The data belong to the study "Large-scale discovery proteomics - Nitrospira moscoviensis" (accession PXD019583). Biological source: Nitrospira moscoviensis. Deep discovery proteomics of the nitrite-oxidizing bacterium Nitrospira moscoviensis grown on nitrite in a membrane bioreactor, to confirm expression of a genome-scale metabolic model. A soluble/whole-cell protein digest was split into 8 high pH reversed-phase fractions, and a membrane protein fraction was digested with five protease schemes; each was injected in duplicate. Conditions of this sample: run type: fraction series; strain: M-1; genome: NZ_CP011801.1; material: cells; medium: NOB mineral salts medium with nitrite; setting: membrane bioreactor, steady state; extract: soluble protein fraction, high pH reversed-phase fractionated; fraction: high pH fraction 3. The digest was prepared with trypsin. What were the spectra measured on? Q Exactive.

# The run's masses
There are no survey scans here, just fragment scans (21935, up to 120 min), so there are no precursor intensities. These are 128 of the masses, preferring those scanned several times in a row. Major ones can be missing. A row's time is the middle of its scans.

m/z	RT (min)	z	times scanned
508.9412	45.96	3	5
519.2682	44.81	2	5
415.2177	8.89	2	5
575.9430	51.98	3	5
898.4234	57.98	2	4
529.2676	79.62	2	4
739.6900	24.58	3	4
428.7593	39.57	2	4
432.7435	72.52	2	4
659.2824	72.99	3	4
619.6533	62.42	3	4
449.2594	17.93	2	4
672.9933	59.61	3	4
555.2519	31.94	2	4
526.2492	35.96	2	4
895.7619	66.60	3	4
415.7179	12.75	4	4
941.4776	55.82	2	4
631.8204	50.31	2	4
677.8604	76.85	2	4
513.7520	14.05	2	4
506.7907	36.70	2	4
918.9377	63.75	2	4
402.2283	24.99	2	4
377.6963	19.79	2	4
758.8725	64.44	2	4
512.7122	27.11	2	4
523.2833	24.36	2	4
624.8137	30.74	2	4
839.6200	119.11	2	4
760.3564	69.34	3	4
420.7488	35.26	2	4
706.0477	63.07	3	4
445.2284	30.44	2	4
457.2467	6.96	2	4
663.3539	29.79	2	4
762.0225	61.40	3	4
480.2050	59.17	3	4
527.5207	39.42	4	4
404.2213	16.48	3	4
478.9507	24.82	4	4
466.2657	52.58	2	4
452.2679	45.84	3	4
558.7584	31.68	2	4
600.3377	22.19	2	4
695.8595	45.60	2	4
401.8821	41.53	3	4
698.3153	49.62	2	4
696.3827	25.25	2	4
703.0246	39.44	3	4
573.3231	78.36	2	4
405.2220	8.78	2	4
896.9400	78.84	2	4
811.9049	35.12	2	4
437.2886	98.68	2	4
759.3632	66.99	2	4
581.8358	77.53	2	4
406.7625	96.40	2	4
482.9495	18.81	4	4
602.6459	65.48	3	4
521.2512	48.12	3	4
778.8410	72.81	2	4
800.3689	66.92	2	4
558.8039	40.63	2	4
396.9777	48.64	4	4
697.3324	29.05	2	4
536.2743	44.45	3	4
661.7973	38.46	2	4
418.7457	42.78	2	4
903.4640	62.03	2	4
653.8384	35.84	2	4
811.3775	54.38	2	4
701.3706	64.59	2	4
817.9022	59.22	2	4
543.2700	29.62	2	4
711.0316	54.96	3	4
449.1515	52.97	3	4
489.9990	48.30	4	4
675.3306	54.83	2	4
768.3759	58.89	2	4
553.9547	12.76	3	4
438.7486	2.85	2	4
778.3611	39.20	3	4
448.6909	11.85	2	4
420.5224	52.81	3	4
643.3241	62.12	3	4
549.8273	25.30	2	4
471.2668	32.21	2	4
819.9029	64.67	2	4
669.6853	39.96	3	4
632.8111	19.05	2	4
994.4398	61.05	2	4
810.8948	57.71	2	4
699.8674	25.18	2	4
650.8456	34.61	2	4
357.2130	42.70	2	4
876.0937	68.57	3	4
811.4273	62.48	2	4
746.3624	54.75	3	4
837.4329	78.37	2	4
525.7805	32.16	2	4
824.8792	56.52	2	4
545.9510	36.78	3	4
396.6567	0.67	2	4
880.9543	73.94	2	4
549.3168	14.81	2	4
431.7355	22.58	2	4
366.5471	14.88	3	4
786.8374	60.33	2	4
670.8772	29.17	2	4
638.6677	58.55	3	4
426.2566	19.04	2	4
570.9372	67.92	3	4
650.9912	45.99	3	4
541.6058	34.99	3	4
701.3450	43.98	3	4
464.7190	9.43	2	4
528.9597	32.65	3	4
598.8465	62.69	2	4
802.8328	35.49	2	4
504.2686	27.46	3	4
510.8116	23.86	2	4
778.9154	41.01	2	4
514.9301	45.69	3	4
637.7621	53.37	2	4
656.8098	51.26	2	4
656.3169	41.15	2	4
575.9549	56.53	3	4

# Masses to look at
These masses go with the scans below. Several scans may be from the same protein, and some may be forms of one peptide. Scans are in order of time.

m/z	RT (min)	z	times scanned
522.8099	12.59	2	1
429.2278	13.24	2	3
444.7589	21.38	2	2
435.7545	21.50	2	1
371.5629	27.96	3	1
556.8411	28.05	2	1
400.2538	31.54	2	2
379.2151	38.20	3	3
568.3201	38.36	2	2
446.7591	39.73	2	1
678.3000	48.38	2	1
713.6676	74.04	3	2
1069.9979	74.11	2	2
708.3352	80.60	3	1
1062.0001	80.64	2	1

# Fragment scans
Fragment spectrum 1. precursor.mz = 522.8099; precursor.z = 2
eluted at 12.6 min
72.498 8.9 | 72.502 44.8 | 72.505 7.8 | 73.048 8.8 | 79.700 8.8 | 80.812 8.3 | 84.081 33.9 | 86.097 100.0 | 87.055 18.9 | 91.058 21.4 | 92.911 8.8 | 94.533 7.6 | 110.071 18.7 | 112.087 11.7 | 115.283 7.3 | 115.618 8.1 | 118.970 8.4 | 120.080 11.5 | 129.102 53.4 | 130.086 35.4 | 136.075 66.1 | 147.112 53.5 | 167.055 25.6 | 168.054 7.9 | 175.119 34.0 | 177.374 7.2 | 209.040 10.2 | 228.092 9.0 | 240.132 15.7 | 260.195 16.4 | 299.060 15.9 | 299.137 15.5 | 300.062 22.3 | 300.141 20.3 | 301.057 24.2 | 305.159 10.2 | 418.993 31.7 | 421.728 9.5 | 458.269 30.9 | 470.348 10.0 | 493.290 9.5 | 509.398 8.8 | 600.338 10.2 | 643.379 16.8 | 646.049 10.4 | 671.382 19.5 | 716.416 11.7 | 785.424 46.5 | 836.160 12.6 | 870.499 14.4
Ion assignments:
y1 147.112
y2 260.195
b5 600.338
b6 671.382
b7 785.424
y1-H2O 129.102
y1-NH3 130.086
y8-H2O 870.499
immonium K-NH3 84.081
immonium L/I 86.097
immonium N 87.055
immonium R-NH3 112.087
Possible sequences:
1. RQTTLANLK - 95%
Source protein: Small ribosomal subunit protein bS1 (rpsA, A0A0K2G782)

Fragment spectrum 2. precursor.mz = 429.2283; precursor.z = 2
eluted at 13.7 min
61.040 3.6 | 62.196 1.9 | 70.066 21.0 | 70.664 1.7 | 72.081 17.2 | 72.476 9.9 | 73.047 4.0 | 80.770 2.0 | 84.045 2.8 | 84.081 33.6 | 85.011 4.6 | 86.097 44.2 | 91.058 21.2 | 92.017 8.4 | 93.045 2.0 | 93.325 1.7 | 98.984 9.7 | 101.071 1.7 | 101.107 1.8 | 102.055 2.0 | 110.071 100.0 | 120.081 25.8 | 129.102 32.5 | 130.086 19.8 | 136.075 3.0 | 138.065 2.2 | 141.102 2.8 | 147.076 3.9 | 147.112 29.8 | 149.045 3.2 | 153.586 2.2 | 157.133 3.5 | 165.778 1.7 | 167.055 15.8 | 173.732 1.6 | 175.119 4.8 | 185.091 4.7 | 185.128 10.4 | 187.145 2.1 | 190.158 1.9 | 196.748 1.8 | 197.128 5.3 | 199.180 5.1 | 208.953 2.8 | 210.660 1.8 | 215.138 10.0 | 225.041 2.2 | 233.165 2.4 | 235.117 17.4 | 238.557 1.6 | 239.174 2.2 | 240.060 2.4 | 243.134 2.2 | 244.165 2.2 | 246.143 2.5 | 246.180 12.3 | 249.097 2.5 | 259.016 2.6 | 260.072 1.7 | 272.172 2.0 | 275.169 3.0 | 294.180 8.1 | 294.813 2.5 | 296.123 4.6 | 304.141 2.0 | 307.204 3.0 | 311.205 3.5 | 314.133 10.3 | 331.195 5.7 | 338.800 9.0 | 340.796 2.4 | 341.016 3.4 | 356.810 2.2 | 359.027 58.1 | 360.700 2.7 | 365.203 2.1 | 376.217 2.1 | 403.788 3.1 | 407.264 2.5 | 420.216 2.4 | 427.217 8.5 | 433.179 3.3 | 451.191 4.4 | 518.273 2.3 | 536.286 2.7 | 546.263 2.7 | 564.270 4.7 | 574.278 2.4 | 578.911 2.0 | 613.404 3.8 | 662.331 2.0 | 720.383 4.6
Ion assignments:
y1 147.112
y2 294.180
y3 407.264
y6 720.383
y6^2 360.700
b2 235.117
b4 451.191
b5 564.270
y1-H2O 129.102
y1-NH3 130.086
b3-H2O 304.141
b4-H2O 433.179
b5-H2O 546.263
precursor-H2O^2 420.216
int PS 185.091
int EL-CO 215.138
int EL 243.134
int PSE-H2O 296.123
int PSE 314.133
int PSEL 427.217
immonium P 70.066
immonium E-H2O 84.045
immonium K-NH3 84.081
immonium L/I 86.097
immonium K 101.107
immonium E 102.055
immonium H 110.071
immonium F 120.081
Possible sequences:
1. HPSELFK - 98%
Source protein: Small ribosomal subunit protein bS1 (rpsA, A0A0K2G782)

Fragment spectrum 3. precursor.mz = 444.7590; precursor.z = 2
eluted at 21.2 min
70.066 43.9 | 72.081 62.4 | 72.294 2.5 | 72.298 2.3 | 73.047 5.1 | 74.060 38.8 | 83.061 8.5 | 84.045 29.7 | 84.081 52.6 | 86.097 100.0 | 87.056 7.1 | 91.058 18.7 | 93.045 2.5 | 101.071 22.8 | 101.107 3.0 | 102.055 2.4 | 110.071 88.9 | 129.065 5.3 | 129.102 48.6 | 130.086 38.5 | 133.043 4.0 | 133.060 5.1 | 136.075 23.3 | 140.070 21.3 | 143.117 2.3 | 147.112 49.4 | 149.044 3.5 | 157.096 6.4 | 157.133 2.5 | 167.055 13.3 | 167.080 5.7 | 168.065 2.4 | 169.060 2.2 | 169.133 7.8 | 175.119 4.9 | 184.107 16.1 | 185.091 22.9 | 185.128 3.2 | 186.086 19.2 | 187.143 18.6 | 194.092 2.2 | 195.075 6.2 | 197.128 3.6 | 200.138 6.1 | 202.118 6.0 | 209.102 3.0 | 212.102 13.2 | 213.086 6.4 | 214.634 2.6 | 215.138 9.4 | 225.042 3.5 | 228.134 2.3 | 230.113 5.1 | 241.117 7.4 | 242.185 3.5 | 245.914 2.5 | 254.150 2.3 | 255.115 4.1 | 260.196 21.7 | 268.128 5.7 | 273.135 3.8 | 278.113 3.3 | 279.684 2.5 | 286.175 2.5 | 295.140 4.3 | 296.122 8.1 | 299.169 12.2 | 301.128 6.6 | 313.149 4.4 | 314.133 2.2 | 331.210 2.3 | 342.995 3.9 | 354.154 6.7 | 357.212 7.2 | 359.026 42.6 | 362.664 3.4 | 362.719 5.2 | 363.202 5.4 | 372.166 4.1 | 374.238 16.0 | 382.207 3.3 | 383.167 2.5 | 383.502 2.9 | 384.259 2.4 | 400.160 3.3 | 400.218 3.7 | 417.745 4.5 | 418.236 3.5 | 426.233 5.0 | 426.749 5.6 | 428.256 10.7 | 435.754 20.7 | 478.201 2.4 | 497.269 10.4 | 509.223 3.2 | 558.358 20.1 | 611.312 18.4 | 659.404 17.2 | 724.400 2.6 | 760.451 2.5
Ion assignments:
y1 147.112
y2 260.196
y3 374.238
y5 558.358
y5^2 279.684
y6 659.404
y7 760.451
b2 230.113
y1-H2O 129.102
y1-NH3 130.086
y2-H2O 242.185
y3-NH3 357.212
b2-H2O 212.102
b2-NH3 213.086
b3-H2O 313.149
b3-NH3 314.133
b4-H2O 426.233
b5-H2O 497.269
b6-H2O 611.312
b7-H2O 724.400
a1 101.071
a2 202.118
precursor-H2O^2 435.754
int TLA 286.175
int LAN 299.169
int TLAN 400.218
immonium T 74.060
immonium Q-NH3 84.045
immonium K-NH3 84.081
immonium L/I 86.097
immonium N 87.056
immonium K 101.107
Possible sequences:
1. QTTLANLK - 99%
Source protein: Small ribosomal subunit protein bS1 (rpsA, A0A0K2G782)

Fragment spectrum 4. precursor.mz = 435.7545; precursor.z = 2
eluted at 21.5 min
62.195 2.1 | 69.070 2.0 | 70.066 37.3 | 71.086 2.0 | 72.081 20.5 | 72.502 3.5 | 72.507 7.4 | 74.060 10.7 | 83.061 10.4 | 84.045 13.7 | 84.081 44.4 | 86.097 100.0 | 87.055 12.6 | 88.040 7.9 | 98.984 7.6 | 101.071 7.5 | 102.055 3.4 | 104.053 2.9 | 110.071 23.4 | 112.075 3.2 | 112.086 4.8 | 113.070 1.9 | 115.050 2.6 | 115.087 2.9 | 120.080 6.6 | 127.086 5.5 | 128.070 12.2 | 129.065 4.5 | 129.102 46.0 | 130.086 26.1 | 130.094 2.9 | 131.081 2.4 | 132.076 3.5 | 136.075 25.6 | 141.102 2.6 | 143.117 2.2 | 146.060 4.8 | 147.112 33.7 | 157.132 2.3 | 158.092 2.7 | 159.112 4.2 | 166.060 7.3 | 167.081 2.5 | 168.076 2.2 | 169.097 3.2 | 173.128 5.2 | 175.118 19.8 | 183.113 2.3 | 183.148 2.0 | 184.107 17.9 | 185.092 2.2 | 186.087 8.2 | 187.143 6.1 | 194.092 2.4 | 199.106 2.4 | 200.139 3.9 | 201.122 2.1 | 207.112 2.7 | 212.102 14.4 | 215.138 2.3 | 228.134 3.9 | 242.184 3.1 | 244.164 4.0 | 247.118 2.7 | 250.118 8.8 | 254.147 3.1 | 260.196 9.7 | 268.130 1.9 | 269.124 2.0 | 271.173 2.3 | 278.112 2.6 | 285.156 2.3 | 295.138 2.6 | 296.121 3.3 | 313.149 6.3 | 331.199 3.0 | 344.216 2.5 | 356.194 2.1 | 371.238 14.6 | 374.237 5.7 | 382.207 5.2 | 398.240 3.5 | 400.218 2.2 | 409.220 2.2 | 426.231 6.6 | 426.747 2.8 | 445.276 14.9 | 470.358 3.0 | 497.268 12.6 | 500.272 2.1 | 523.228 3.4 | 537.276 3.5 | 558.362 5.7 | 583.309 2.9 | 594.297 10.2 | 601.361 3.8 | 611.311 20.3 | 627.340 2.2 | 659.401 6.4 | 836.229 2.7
Compared with scan 3, the neutral mass is about 18.01 Da lighter. The peaks in common include that scan's y1, y2, y3, y5 and y6. Shifted by that mass: that scan's b2 to 212.102.
Ion assignments:
y1 147.112
y2 260.196
y3 374.237
y4 445.276
y5 558.362
y6 659.401
b2 212.102
b3 313.149
b4 426.231
b5 497.268
b6 611.311
y1-H2O 129.102
y1-NH3 130.086
y2-H2O 242.184
y5-NH3^2 271.173
b2-H2O 194.092
b3-H2O 295.138
b3-NH3 296.121
a1 101.071
a2 184.107
a3 285.156
a4 398.240
precursor-H2O^2 426.747
int TLAN 400.218
immonium T 74.060
immonium Q-NH3 84.045
immonium K-NH3 84.081
immonium L/I 86.097
immonium N 87.055
Possible sequences:
1. QT[Dehydrated]TLANLK - 90%
Source protein: Small ribosomal subunit protein bS1 (rpsA, A0A0K2G782)

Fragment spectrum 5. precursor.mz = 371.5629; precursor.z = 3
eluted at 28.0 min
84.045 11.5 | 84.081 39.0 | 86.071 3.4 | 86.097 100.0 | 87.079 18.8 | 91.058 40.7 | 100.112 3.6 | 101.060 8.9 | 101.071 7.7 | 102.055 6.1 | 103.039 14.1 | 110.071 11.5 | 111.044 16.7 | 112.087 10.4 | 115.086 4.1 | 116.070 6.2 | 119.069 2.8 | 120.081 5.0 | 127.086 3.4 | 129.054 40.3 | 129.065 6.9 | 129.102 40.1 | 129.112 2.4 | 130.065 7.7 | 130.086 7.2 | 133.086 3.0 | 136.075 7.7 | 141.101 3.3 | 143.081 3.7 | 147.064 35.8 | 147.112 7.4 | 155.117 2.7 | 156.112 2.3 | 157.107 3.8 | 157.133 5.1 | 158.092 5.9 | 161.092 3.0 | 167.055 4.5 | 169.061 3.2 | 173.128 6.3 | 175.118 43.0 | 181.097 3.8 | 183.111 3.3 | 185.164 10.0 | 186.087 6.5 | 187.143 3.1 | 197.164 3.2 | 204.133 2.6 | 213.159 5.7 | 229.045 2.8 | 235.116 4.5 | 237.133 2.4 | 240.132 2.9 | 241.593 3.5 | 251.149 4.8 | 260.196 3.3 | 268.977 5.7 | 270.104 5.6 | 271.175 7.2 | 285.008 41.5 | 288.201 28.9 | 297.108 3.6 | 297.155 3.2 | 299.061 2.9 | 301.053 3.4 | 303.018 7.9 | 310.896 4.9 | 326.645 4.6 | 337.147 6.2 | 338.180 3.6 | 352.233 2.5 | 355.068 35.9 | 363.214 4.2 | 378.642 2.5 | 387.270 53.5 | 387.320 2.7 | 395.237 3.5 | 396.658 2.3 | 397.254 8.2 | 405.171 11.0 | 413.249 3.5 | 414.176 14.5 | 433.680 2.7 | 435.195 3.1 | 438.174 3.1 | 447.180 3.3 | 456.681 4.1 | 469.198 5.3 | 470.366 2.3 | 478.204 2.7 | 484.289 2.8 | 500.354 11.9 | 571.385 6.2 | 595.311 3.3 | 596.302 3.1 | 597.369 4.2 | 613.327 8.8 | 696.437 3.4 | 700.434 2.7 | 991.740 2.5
Ion assignments:
y1 175.118
y2 288.201
y3 387.270
y4 500.354
y5 571.385
y6 700.434
b2 186.087
b4 413.249
b6 613.327
y1-H2O 157.107
y2-NH3 271.175
b2-NH3 169.061
b3-NH3 297.155
b4-H2O 395.237
b6-H2O 595.311
b6-NH3 596.302
a2 158.092
immonium E-H2O 84.045
immonium K-NH3 84.081
immonium L/I 86.097
immonium Q 101.071
immonium E 102.055
immonium R-NH3 112.087
immonium R 129.112
Possible sequences:
1. GQKVEAIVLR - 99%
Source protein: Small ribosomal subunit protein bS1 (rpsA, A0A0K2G782)

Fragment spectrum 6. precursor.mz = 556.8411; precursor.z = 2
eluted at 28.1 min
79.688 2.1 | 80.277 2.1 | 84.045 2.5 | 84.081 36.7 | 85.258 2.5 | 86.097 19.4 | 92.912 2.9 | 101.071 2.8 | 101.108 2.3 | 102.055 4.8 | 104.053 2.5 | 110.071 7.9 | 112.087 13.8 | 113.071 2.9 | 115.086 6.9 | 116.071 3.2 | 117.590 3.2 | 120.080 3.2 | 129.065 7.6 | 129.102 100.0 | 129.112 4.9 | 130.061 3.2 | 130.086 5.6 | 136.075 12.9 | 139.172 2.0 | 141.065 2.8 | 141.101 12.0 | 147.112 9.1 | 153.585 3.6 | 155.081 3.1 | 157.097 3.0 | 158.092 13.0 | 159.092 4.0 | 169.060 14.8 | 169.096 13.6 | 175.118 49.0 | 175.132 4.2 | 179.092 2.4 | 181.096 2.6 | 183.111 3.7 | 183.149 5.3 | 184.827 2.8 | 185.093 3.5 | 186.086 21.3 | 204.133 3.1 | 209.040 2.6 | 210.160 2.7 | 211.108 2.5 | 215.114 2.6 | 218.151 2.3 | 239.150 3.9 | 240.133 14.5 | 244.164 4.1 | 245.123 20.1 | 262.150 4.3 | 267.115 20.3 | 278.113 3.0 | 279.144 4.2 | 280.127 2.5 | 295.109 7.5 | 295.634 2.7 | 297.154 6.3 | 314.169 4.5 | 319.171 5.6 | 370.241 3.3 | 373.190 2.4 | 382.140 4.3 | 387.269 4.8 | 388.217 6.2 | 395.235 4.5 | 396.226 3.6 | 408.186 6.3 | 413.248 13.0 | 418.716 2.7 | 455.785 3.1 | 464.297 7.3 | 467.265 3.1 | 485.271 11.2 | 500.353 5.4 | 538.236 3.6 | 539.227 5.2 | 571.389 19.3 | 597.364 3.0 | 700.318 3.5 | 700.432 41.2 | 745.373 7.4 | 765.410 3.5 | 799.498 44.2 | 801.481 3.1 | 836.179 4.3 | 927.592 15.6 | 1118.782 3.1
Same neutral mass as scan 5, in a different charge state and at about the same time. The peaks in common include scan 5's b2, b4, y1, y3, y4, y5 and y6.
Ion assignments:
y1 175.118
y3 387.269
y4 500.353
y5 571.389
y6 700.432
y7 799.498
y8 927.592
y8^2 464.297
b2 186.086
b4 413.248
y3-NH3 370.241
y8-NH3^2 455.785
b2-NH3 169.060
b3-NH3 297.154
b4-H2O 395.235
b4-NH3 396.226
a2 158.092
int EAI 314.169
int QKVE 485.271
immonium E-H2O 84.045
immonium K-NH3 84.081
immonium L/I 86.097
immonium Q 101.071
immonium K 101.108
immonium E 102.055
immonium R-NH3 112.087
immonium R 129.112
Possible sequences:
1. GQKVEAIVLR - 99%
Source protein: Small ribosomal subunit protein bS1 (rpsA, A0A0K2G782)

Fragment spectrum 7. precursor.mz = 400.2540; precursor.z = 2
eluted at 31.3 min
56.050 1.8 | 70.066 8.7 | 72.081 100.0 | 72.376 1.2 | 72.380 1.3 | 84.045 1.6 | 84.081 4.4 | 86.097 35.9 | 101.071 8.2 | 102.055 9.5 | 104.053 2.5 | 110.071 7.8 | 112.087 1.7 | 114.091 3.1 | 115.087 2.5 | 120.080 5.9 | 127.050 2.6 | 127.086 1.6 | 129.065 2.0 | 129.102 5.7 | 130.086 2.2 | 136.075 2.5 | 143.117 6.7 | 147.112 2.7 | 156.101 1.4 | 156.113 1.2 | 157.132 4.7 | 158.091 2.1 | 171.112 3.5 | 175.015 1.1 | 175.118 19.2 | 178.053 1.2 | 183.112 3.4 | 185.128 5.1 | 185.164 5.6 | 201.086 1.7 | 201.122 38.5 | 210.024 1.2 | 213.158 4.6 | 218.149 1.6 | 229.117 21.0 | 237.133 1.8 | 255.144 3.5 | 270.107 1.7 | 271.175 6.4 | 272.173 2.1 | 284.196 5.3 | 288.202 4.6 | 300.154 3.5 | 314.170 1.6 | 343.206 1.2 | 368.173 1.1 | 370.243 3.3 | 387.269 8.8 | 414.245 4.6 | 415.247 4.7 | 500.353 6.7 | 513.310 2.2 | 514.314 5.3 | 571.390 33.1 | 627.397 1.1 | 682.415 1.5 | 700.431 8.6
Against scan 5, this peptide measures about 313.17 Da lighter. The peaks in common include that scan's y1, y2, y3, y4, y5 and y6. Moved by the same mass: that scan's b6 to 300.154 (b3 here).
Ion assignments:
y1 175.118
y2 288.202
y3 387.269
y4 500.353
y5 571.390
y6 700.431
b2 229.117
b3 300.154
y1-NH3 158.091
y2-NH3 271.175
y3-NH3 370.243
y6-H2O 682.415
a2 201.122
int AI-CO 157.132
int AI 185.128
int IV-CO 185.164
int EA 201.086
int IV 213.158
int AIV 284.196
int EAI 314.170
immonium V 72.081
immonium E-H2O 84.045
immonium L/I 86.097
immonium E 102.055
immonium R-NH3 112.087
Possible sequences:
1. VEAIVLR - 99%
Source protein: Small ribosomal subunit protein bS1 (rpsA, A0A0K2G782)

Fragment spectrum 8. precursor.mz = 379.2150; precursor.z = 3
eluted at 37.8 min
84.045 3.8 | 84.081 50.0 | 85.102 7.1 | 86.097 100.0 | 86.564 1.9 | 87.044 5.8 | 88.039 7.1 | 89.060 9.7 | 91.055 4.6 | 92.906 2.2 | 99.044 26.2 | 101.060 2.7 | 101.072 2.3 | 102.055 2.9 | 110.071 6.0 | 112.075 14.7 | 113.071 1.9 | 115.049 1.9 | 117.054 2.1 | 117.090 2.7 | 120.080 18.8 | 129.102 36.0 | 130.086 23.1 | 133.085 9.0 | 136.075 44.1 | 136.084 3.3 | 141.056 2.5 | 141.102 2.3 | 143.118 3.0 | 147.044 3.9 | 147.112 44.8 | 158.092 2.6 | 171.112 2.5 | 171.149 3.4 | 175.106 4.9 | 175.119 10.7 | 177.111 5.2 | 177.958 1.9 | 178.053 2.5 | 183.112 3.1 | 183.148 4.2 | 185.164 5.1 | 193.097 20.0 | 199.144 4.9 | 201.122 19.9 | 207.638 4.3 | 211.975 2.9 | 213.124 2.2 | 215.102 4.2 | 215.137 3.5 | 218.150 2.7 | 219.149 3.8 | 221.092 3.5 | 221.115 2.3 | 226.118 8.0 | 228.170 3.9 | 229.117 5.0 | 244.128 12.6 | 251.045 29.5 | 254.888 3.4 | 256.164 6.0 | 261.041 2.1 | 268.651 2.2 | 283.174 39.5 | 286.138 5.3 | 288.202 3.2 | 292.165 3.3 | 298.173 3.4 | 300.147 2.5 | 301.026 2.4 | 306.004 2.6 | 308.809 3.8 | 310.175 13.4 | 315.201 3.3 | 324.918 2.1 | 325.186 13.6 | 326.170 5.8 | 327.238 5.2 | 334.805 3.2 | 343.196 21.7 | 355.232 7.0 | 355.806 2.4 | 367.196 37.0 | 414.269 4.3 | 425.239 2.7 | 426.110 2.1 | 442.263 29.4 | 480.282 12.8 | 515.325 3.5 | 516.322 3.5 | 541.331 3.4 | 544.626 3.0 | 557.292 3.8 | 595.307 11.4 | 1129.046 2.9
Ion assignments:
y1 147.112
y2 310.175
y3 367.196
y4 480.282
y5 595.307
y8^3 298.173
b2 244.128
b3 343.196
b4 442.263
b5 541.331
y1-H2O 129.102
y1-NH3 130.086
y2-H2O 292.165
b2-H2O 226.118
b3-H2O 325.186
b3-NH3 326.170
b4-NH3 425.239
b4-NH3^2 213.124
a1 88.039
a3 315.201
a4 414.269
int IG-CO 143.118
int IG 171.112
int VV-CO 171.149
int GY-CO 193.097
int VV 199.144
int DI-CO 201.122
int VD 215.102
int GY 221.092
int KV 228.170
int DI 229.117
int DIG 286.138
int KVV 327.238
immonium K-NH3 84.081
immonium L/I 86.097
immonium Y 136.075
Possible sequences:
1. DKVVVDIGYK - 99%
Source protein: Small ribosomal subunit protein bS1 (rpsA, A0A0K2G782)

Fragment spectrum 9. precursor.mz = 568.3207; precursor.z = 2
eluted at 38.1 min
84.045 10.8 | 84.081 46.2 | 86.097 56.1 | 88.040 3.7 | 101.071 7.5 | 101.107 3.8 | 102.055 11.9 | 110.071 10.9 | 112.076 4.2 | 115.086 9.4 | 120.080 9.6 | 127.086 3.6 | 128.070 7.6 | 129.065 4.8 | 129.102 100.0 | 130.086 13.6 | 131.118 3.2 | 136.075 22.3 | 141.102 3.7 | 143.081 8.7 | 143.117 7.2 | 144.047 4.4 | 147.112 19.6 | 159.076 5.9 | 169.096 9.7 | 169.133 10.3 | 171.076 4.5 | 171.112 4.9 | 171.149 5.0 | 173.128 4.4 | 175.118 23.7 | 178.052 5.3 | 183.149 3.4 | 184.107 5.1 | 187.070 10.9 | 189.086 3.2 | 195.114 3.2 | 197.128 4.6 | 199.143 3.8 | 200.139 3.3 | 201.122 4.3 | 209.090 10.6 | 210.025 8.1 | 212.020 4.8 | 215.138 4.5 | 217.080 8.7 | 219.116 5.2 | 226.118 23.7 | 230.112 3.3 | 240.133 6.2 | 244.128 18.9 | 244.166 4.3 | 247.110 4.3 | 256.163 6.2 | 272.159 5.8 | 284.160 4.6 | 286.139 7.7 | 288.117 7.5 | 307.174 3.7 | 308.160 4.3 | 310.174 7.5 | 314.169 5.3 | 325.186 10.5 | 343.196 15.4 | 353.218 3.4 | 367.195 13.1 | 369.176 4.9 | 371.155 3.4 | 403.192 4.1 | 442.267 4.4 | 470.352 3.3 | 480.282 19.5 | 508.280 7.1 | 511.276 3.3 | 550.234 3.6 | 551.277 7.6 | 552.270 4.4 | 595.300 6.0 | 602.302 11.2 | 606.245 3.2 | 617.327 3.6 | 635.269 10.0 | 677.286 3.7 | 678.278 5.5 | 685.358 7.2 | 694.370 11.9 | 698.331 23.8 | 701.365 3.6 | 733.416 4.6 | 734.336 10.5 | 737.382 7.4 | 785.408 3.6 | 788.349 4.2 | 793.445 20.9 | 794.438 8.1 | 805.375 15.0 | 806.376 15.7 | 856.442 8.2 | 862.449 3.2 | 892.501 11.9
Same neutral mass as scan 8, in a different charge state and at about the same time. Shared peaks include scan 8's b2, b3, b4, y1, y2, y3, y4 and y5.
Ion assignments:
y1 147.112
y2 310.174
y3 367.195
y4 480.282
y5 595.300
y6 694.370
y7 793.445
y8 892.501
b2 244.128
b3 343.196
b4 442.267
y1-H2O 129.102
y1-NH3 130.086
b2-H2O 226.118
b3-H2O 325.186
a1 88.040
int DIG 286.139
int VVD 314.169
immonium K-NH3 84.081
immonium L/I 86.097
immonium K 101.107
immonium Y 136.075
Possible sequences:
1. DKVVVDIGYK - 99%
Source protein: Small ribosomal subunit protein bS1 (rpsA, A0A0K2G782)

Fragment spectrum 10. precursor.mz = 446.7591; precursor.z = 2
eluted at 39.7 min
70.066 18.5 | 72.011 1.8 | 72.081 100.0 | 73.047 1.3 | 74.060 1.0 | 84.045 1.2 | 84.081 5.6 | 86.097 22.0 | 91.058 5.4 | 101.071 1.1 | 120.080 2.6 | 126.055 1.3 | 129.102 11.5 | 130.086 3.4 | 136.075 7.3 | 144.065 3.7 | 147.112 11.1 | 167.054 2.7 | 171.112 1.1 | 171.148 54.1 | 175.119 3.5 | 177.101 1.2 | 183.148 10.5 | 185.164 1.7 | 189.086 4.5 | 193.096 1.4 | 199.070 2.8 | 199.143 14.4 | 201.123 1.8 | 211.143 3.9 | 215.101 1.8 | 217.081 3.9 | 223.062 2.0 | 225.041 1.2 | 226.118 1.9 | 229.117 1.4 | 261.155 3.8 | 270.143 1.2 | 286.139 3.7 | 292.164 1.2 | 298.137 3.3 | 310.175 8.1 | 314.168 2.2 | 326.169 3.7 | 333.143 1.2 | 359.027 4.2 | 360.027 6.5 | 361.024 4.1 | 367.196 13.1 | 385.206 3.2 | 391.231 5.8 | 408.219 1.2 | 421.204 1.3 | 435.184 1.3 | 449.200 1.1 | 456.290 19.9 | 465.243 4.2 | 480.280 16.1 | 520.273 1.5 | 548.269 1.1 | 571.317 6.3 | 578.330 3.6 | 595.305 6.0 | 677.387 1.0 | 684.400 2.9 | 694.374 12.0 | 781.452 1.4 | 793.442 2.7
Relative to scan 8, this peptide measures about 243.12 Da lighter. The peaks in common include that scan's y1, y2, y3, y4 and y5. Moved by the same mass: scan 8's b4 to 199.143 (b2 here).
Ion assignments:
y1 147.112
y2 310.175
y3 367.196
y4 480.280
y5 595.305
y6 694.374
y7 793.442
b2 199.143
y1-H2O 129.102
y1-NH3 130.086
y2-H2O 292.164
a2 171.148
int IG 171.112
int DI-CO 201.123
int VD 215.101
int DI 229.117
int DIG 286.139
int VVD 314.168
int VDIG 385.206
int DIGY 449.200
immonium V 72.081
immonium K-NH3 84.081
immonium L/I 86.097
immonium Y 136.075
Possible sequences:
1. VVVDIGYK - 99%
Source protein: Small ribosomal subunit protein bS1 (rpsA, A0A0K2G782)

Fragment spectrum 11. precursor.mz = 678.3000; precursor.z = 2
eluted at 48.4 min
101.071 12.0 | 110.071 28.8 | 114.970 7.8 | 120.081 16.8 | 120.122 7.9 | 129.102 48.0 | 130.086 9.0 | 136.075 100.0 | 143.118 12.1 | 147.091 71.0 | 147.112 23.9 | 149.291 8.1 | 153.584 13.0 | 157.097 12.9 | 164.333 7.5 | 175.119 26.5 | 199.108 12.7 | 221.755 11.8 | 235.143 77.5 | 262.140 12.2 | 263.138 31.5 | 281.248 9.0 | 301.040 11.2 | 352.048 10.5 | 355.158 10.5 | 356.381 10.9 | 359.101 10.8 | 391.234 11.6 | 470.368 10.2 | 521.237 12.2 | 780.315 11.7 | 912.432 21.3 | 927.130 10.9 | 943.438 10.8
Ion assignments: no ion series assigned
Possible sequences: no confident match

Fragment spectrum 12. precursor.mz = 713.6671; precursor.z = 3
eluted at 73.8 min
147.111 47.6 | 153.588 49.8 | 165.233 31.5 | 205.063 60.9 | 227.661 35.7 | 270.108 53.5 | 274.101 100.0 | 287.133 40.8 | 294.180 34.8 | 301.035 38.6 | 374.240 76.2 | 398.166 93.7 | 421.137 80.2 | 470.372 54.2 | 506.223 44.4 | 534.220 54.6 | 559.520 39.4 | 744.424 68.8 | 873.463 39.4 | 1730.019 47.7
Ion assignments:
y1 147.111
y3 374.240
y6 744.424
y7 873.463
b3 274.101
b4 421.137
b5 534.220
a5 506.223
int GM[Oxidation] 205.063
int PGD 270.108
int PGDQ 398.166
Possible sequences:
1. SEGM[Oxidation]IPGDQFSTEELQNLK - 90%
Source protein: Small ribosomal subunit protein bS1 (rpsA, A0A0K2G782)

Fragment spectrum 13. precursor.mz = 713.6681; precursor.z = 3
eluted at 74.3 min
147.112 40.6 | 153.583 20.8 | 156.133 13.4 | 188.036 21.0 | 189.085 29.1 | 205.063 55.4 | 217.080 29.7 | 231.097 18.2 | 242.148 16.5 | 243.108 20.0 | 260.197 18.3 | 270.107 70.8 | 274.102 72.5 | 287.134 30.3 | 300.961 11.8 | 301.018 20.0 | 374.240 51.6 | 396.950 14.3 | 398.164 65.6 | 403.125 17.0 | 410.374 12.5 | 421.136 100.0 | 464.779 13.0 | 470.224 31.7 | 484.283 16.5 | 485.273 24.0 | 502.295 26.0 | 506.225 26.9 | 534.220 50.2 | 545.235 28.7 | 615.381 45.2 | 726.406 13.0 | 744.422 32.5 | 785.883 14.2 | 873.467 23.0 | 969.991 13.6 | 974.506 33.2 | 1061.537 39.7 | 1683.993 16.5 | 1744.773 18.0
The same precursor as scan 12 and at about the same time. Recurring here: scan 12's b3, b4, b5, y1, y3, y6 and y7.
Ion assignments:
y1 147.112
y2 260.197
y3 374.240
y4 502.295
y5 615.381
y6 744.422
y7 873.467
y8 974.506
y9 1061.537
b2 217.080
b3 274.102
b4 421.136
b5 534.220
y4-H2O 484.283
y4-NH3 485.273
y6-H2O 726.406
b4-H2O 403.125
b5-CH4SO 470.224
a2 189.085
a5 506.225
int GM[Oxidation] 205.063
int TE 231.097
int LQ 242.148
int QN 243.108
int PGD 270.107
int PGDQ 398.164
int PGDQF 545.235
Possible sequences:
1. SEGM[Oxidation]IPGDQFSTEELQNLK - 99%
Source protein: Small ribosomal subunit protein bS1 (rpsA, A0A0K2G782)

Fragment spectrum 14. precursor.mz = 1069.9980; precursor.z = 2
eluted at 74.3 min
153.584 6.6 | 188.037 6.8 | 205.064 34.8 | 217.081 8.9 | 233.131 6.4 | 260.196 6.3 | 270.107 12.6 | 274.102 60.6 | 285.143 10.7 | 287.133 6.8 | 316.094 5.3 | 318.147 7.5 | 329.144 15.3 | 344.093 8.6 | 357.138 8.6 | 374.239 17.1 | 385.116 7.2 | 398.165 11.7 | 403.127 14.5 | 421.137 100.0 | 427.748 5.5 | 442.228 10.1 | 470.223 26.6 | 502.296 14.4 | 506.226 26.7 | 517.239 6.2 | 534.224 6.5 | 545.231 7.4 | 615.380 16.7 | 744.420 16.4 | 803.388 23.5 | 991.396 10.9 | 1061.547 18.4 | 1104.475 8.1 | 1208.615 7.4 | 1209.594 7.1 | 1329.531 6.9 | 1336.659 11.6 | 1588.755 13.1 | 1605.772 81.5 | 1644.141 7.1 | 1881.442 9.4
The same neutral mass as scan 13, in a different charge state and at about the same time. Shared peaks include that scan's b4, b5, y2, y3, y4, y5, y6 and y9.
Ion assignments:
y2 260.196
y3 374.239
y4 502.296
y5 615.380
y6 744.420
y9 1061.547
y10 1208.615
y11 1336.659
y14 1605.772
y14^2 803.388
b2 217.081
b3 274.102
b4 421.137
b5 534.224
y14-NH3 1588.755
b4-CH4SO 357.138
b4-H2O 403.127
b5-CH4SO 470.223
a5 506.226
int GM[Oxidation] 205.064
int PGD 270.107
int GM[Oxidation]I 318.147
int PGDQ 398.165
int PGDQF 545.231
Possible sequences:
1. SEGM[Oxidation]IPGDQFSTEELQNLK - 99%
Source protein: Small ribosomal subunit protein bS1 (rpsA, A0A0K2G782)

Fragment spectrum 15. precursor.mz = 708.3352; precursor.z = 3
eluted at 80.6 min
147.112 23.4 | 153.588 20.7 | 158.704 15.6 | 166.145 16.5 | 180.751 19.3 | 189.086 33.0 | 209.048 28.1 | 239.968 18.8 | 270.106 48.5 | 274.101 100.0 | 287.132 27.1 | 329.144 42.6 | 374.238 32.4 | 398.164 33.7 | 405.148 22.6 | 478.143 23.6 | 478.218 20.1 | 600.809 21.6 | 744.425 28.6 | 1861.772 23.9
Against scan 12, the neutral mass is about 16.00 Da lighter. Shared peaks include that scan's b3, y1, y3 and y6. Shifted by that mass: that scan's b4 to 405.148.
Ion assignments:
y1 147.112
y3 374.238
y6 744.425
b3 274.101
b4 405.148
a2 189.086
int PGD 270.106
int PGDQ 398.164
Possible sequences:
1. SEGMIPGDQFSTEELQNLK - 90%
Source protein: Small ribosomal subunit protein bS1 (rpsA, A0A0K2G782)

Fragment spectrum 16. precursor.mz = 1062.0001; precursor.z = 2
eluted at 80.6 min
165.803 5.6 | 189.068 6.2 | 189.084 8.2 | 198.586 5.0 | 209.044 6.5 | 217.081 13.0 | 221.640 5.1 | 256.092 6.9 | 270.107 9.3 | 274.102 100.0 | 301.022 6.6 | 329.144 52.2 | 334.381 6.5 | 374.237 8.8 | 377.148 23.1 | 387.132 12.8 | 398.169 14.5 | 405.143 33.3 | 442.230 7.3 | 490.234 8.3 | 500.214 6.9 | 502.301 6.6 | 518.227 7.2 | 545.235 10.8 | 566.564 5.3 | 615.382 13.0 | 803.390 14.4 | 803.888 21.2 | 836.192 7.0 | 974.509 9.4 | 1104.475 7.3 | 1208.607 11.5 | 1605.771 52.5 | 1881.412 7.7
The same neutral mass as scan 15, at another charge and at about the same time. The peaks in common include that scan's b3, b4 and y3.
Ion assignments:
y3 374.237
y4 502.301
y5 615.382
y8 974.509
y10 1208.607
y14 1605.771
y14^2 803.390
b2 217.081
b3 274.102
b4 405.143
b5 518.227
b3-H2O 256.092
b4-H2O 387.132
b5-H2O 500.214
a2 189.084
a4 377.148
a5 490.234
int GM 189.068
int PGD 270.107
int PGDQ 398.169
int PGDQF 545.235
y14^2 iso1 803.888
Possible sequences:
1. SEGMIPGDQFSTEELQNLK - 99%
Source protein: Small ribosomal subunit protein bS1 (rpsA, A0A0K2G782)

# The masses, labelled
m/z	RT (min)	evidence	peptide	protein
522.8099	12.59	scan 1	RQTTLANLK	rpsA
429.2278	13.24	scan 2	HPSELFK	rpsA
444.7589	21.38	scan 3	QTTLANLK	rpsA
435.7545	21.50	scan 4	QT[Dehydrated]TLANLK	rpsA
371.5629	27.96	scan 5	GQKVEAIVLR	rpsA
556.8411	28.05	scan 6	GQKVEAIVLR	rpsA
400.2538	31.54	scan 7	VEAIVLR	rpsA
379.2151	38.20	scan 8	DKVVVDIGYK	rpsA
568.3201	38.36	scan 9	DKVVVDIGYK	rpsA
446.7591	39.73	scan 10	VVVDIGYK	rpsA
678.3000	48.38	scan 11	unlabelled	-
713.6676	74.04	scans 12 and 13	SEGM[Oxidation]IPGDQFSTEELQNLK	rpsA
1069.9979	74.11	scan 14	SEGM[Oxidation]IPGDQFSTEELQNLK	rpsA
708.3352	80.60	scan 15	SEGMIPGDQFSTEELQNLK	rpsA
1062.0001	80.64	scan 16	SEGMIPGDQFSTEELQNLK	rpsA

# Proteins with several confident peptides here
- Scans 1, 2, 3, 4, 5, 6, 7, 8, 9, 10, 12, 13, 14, 15 and 16: 8 peptides of Small ribosomal subunit protein bS1 (rpsA, A0A0K2G782). These scans cover residues 44-72, 190-198, 412-418 and 420-429 of its 569 residues.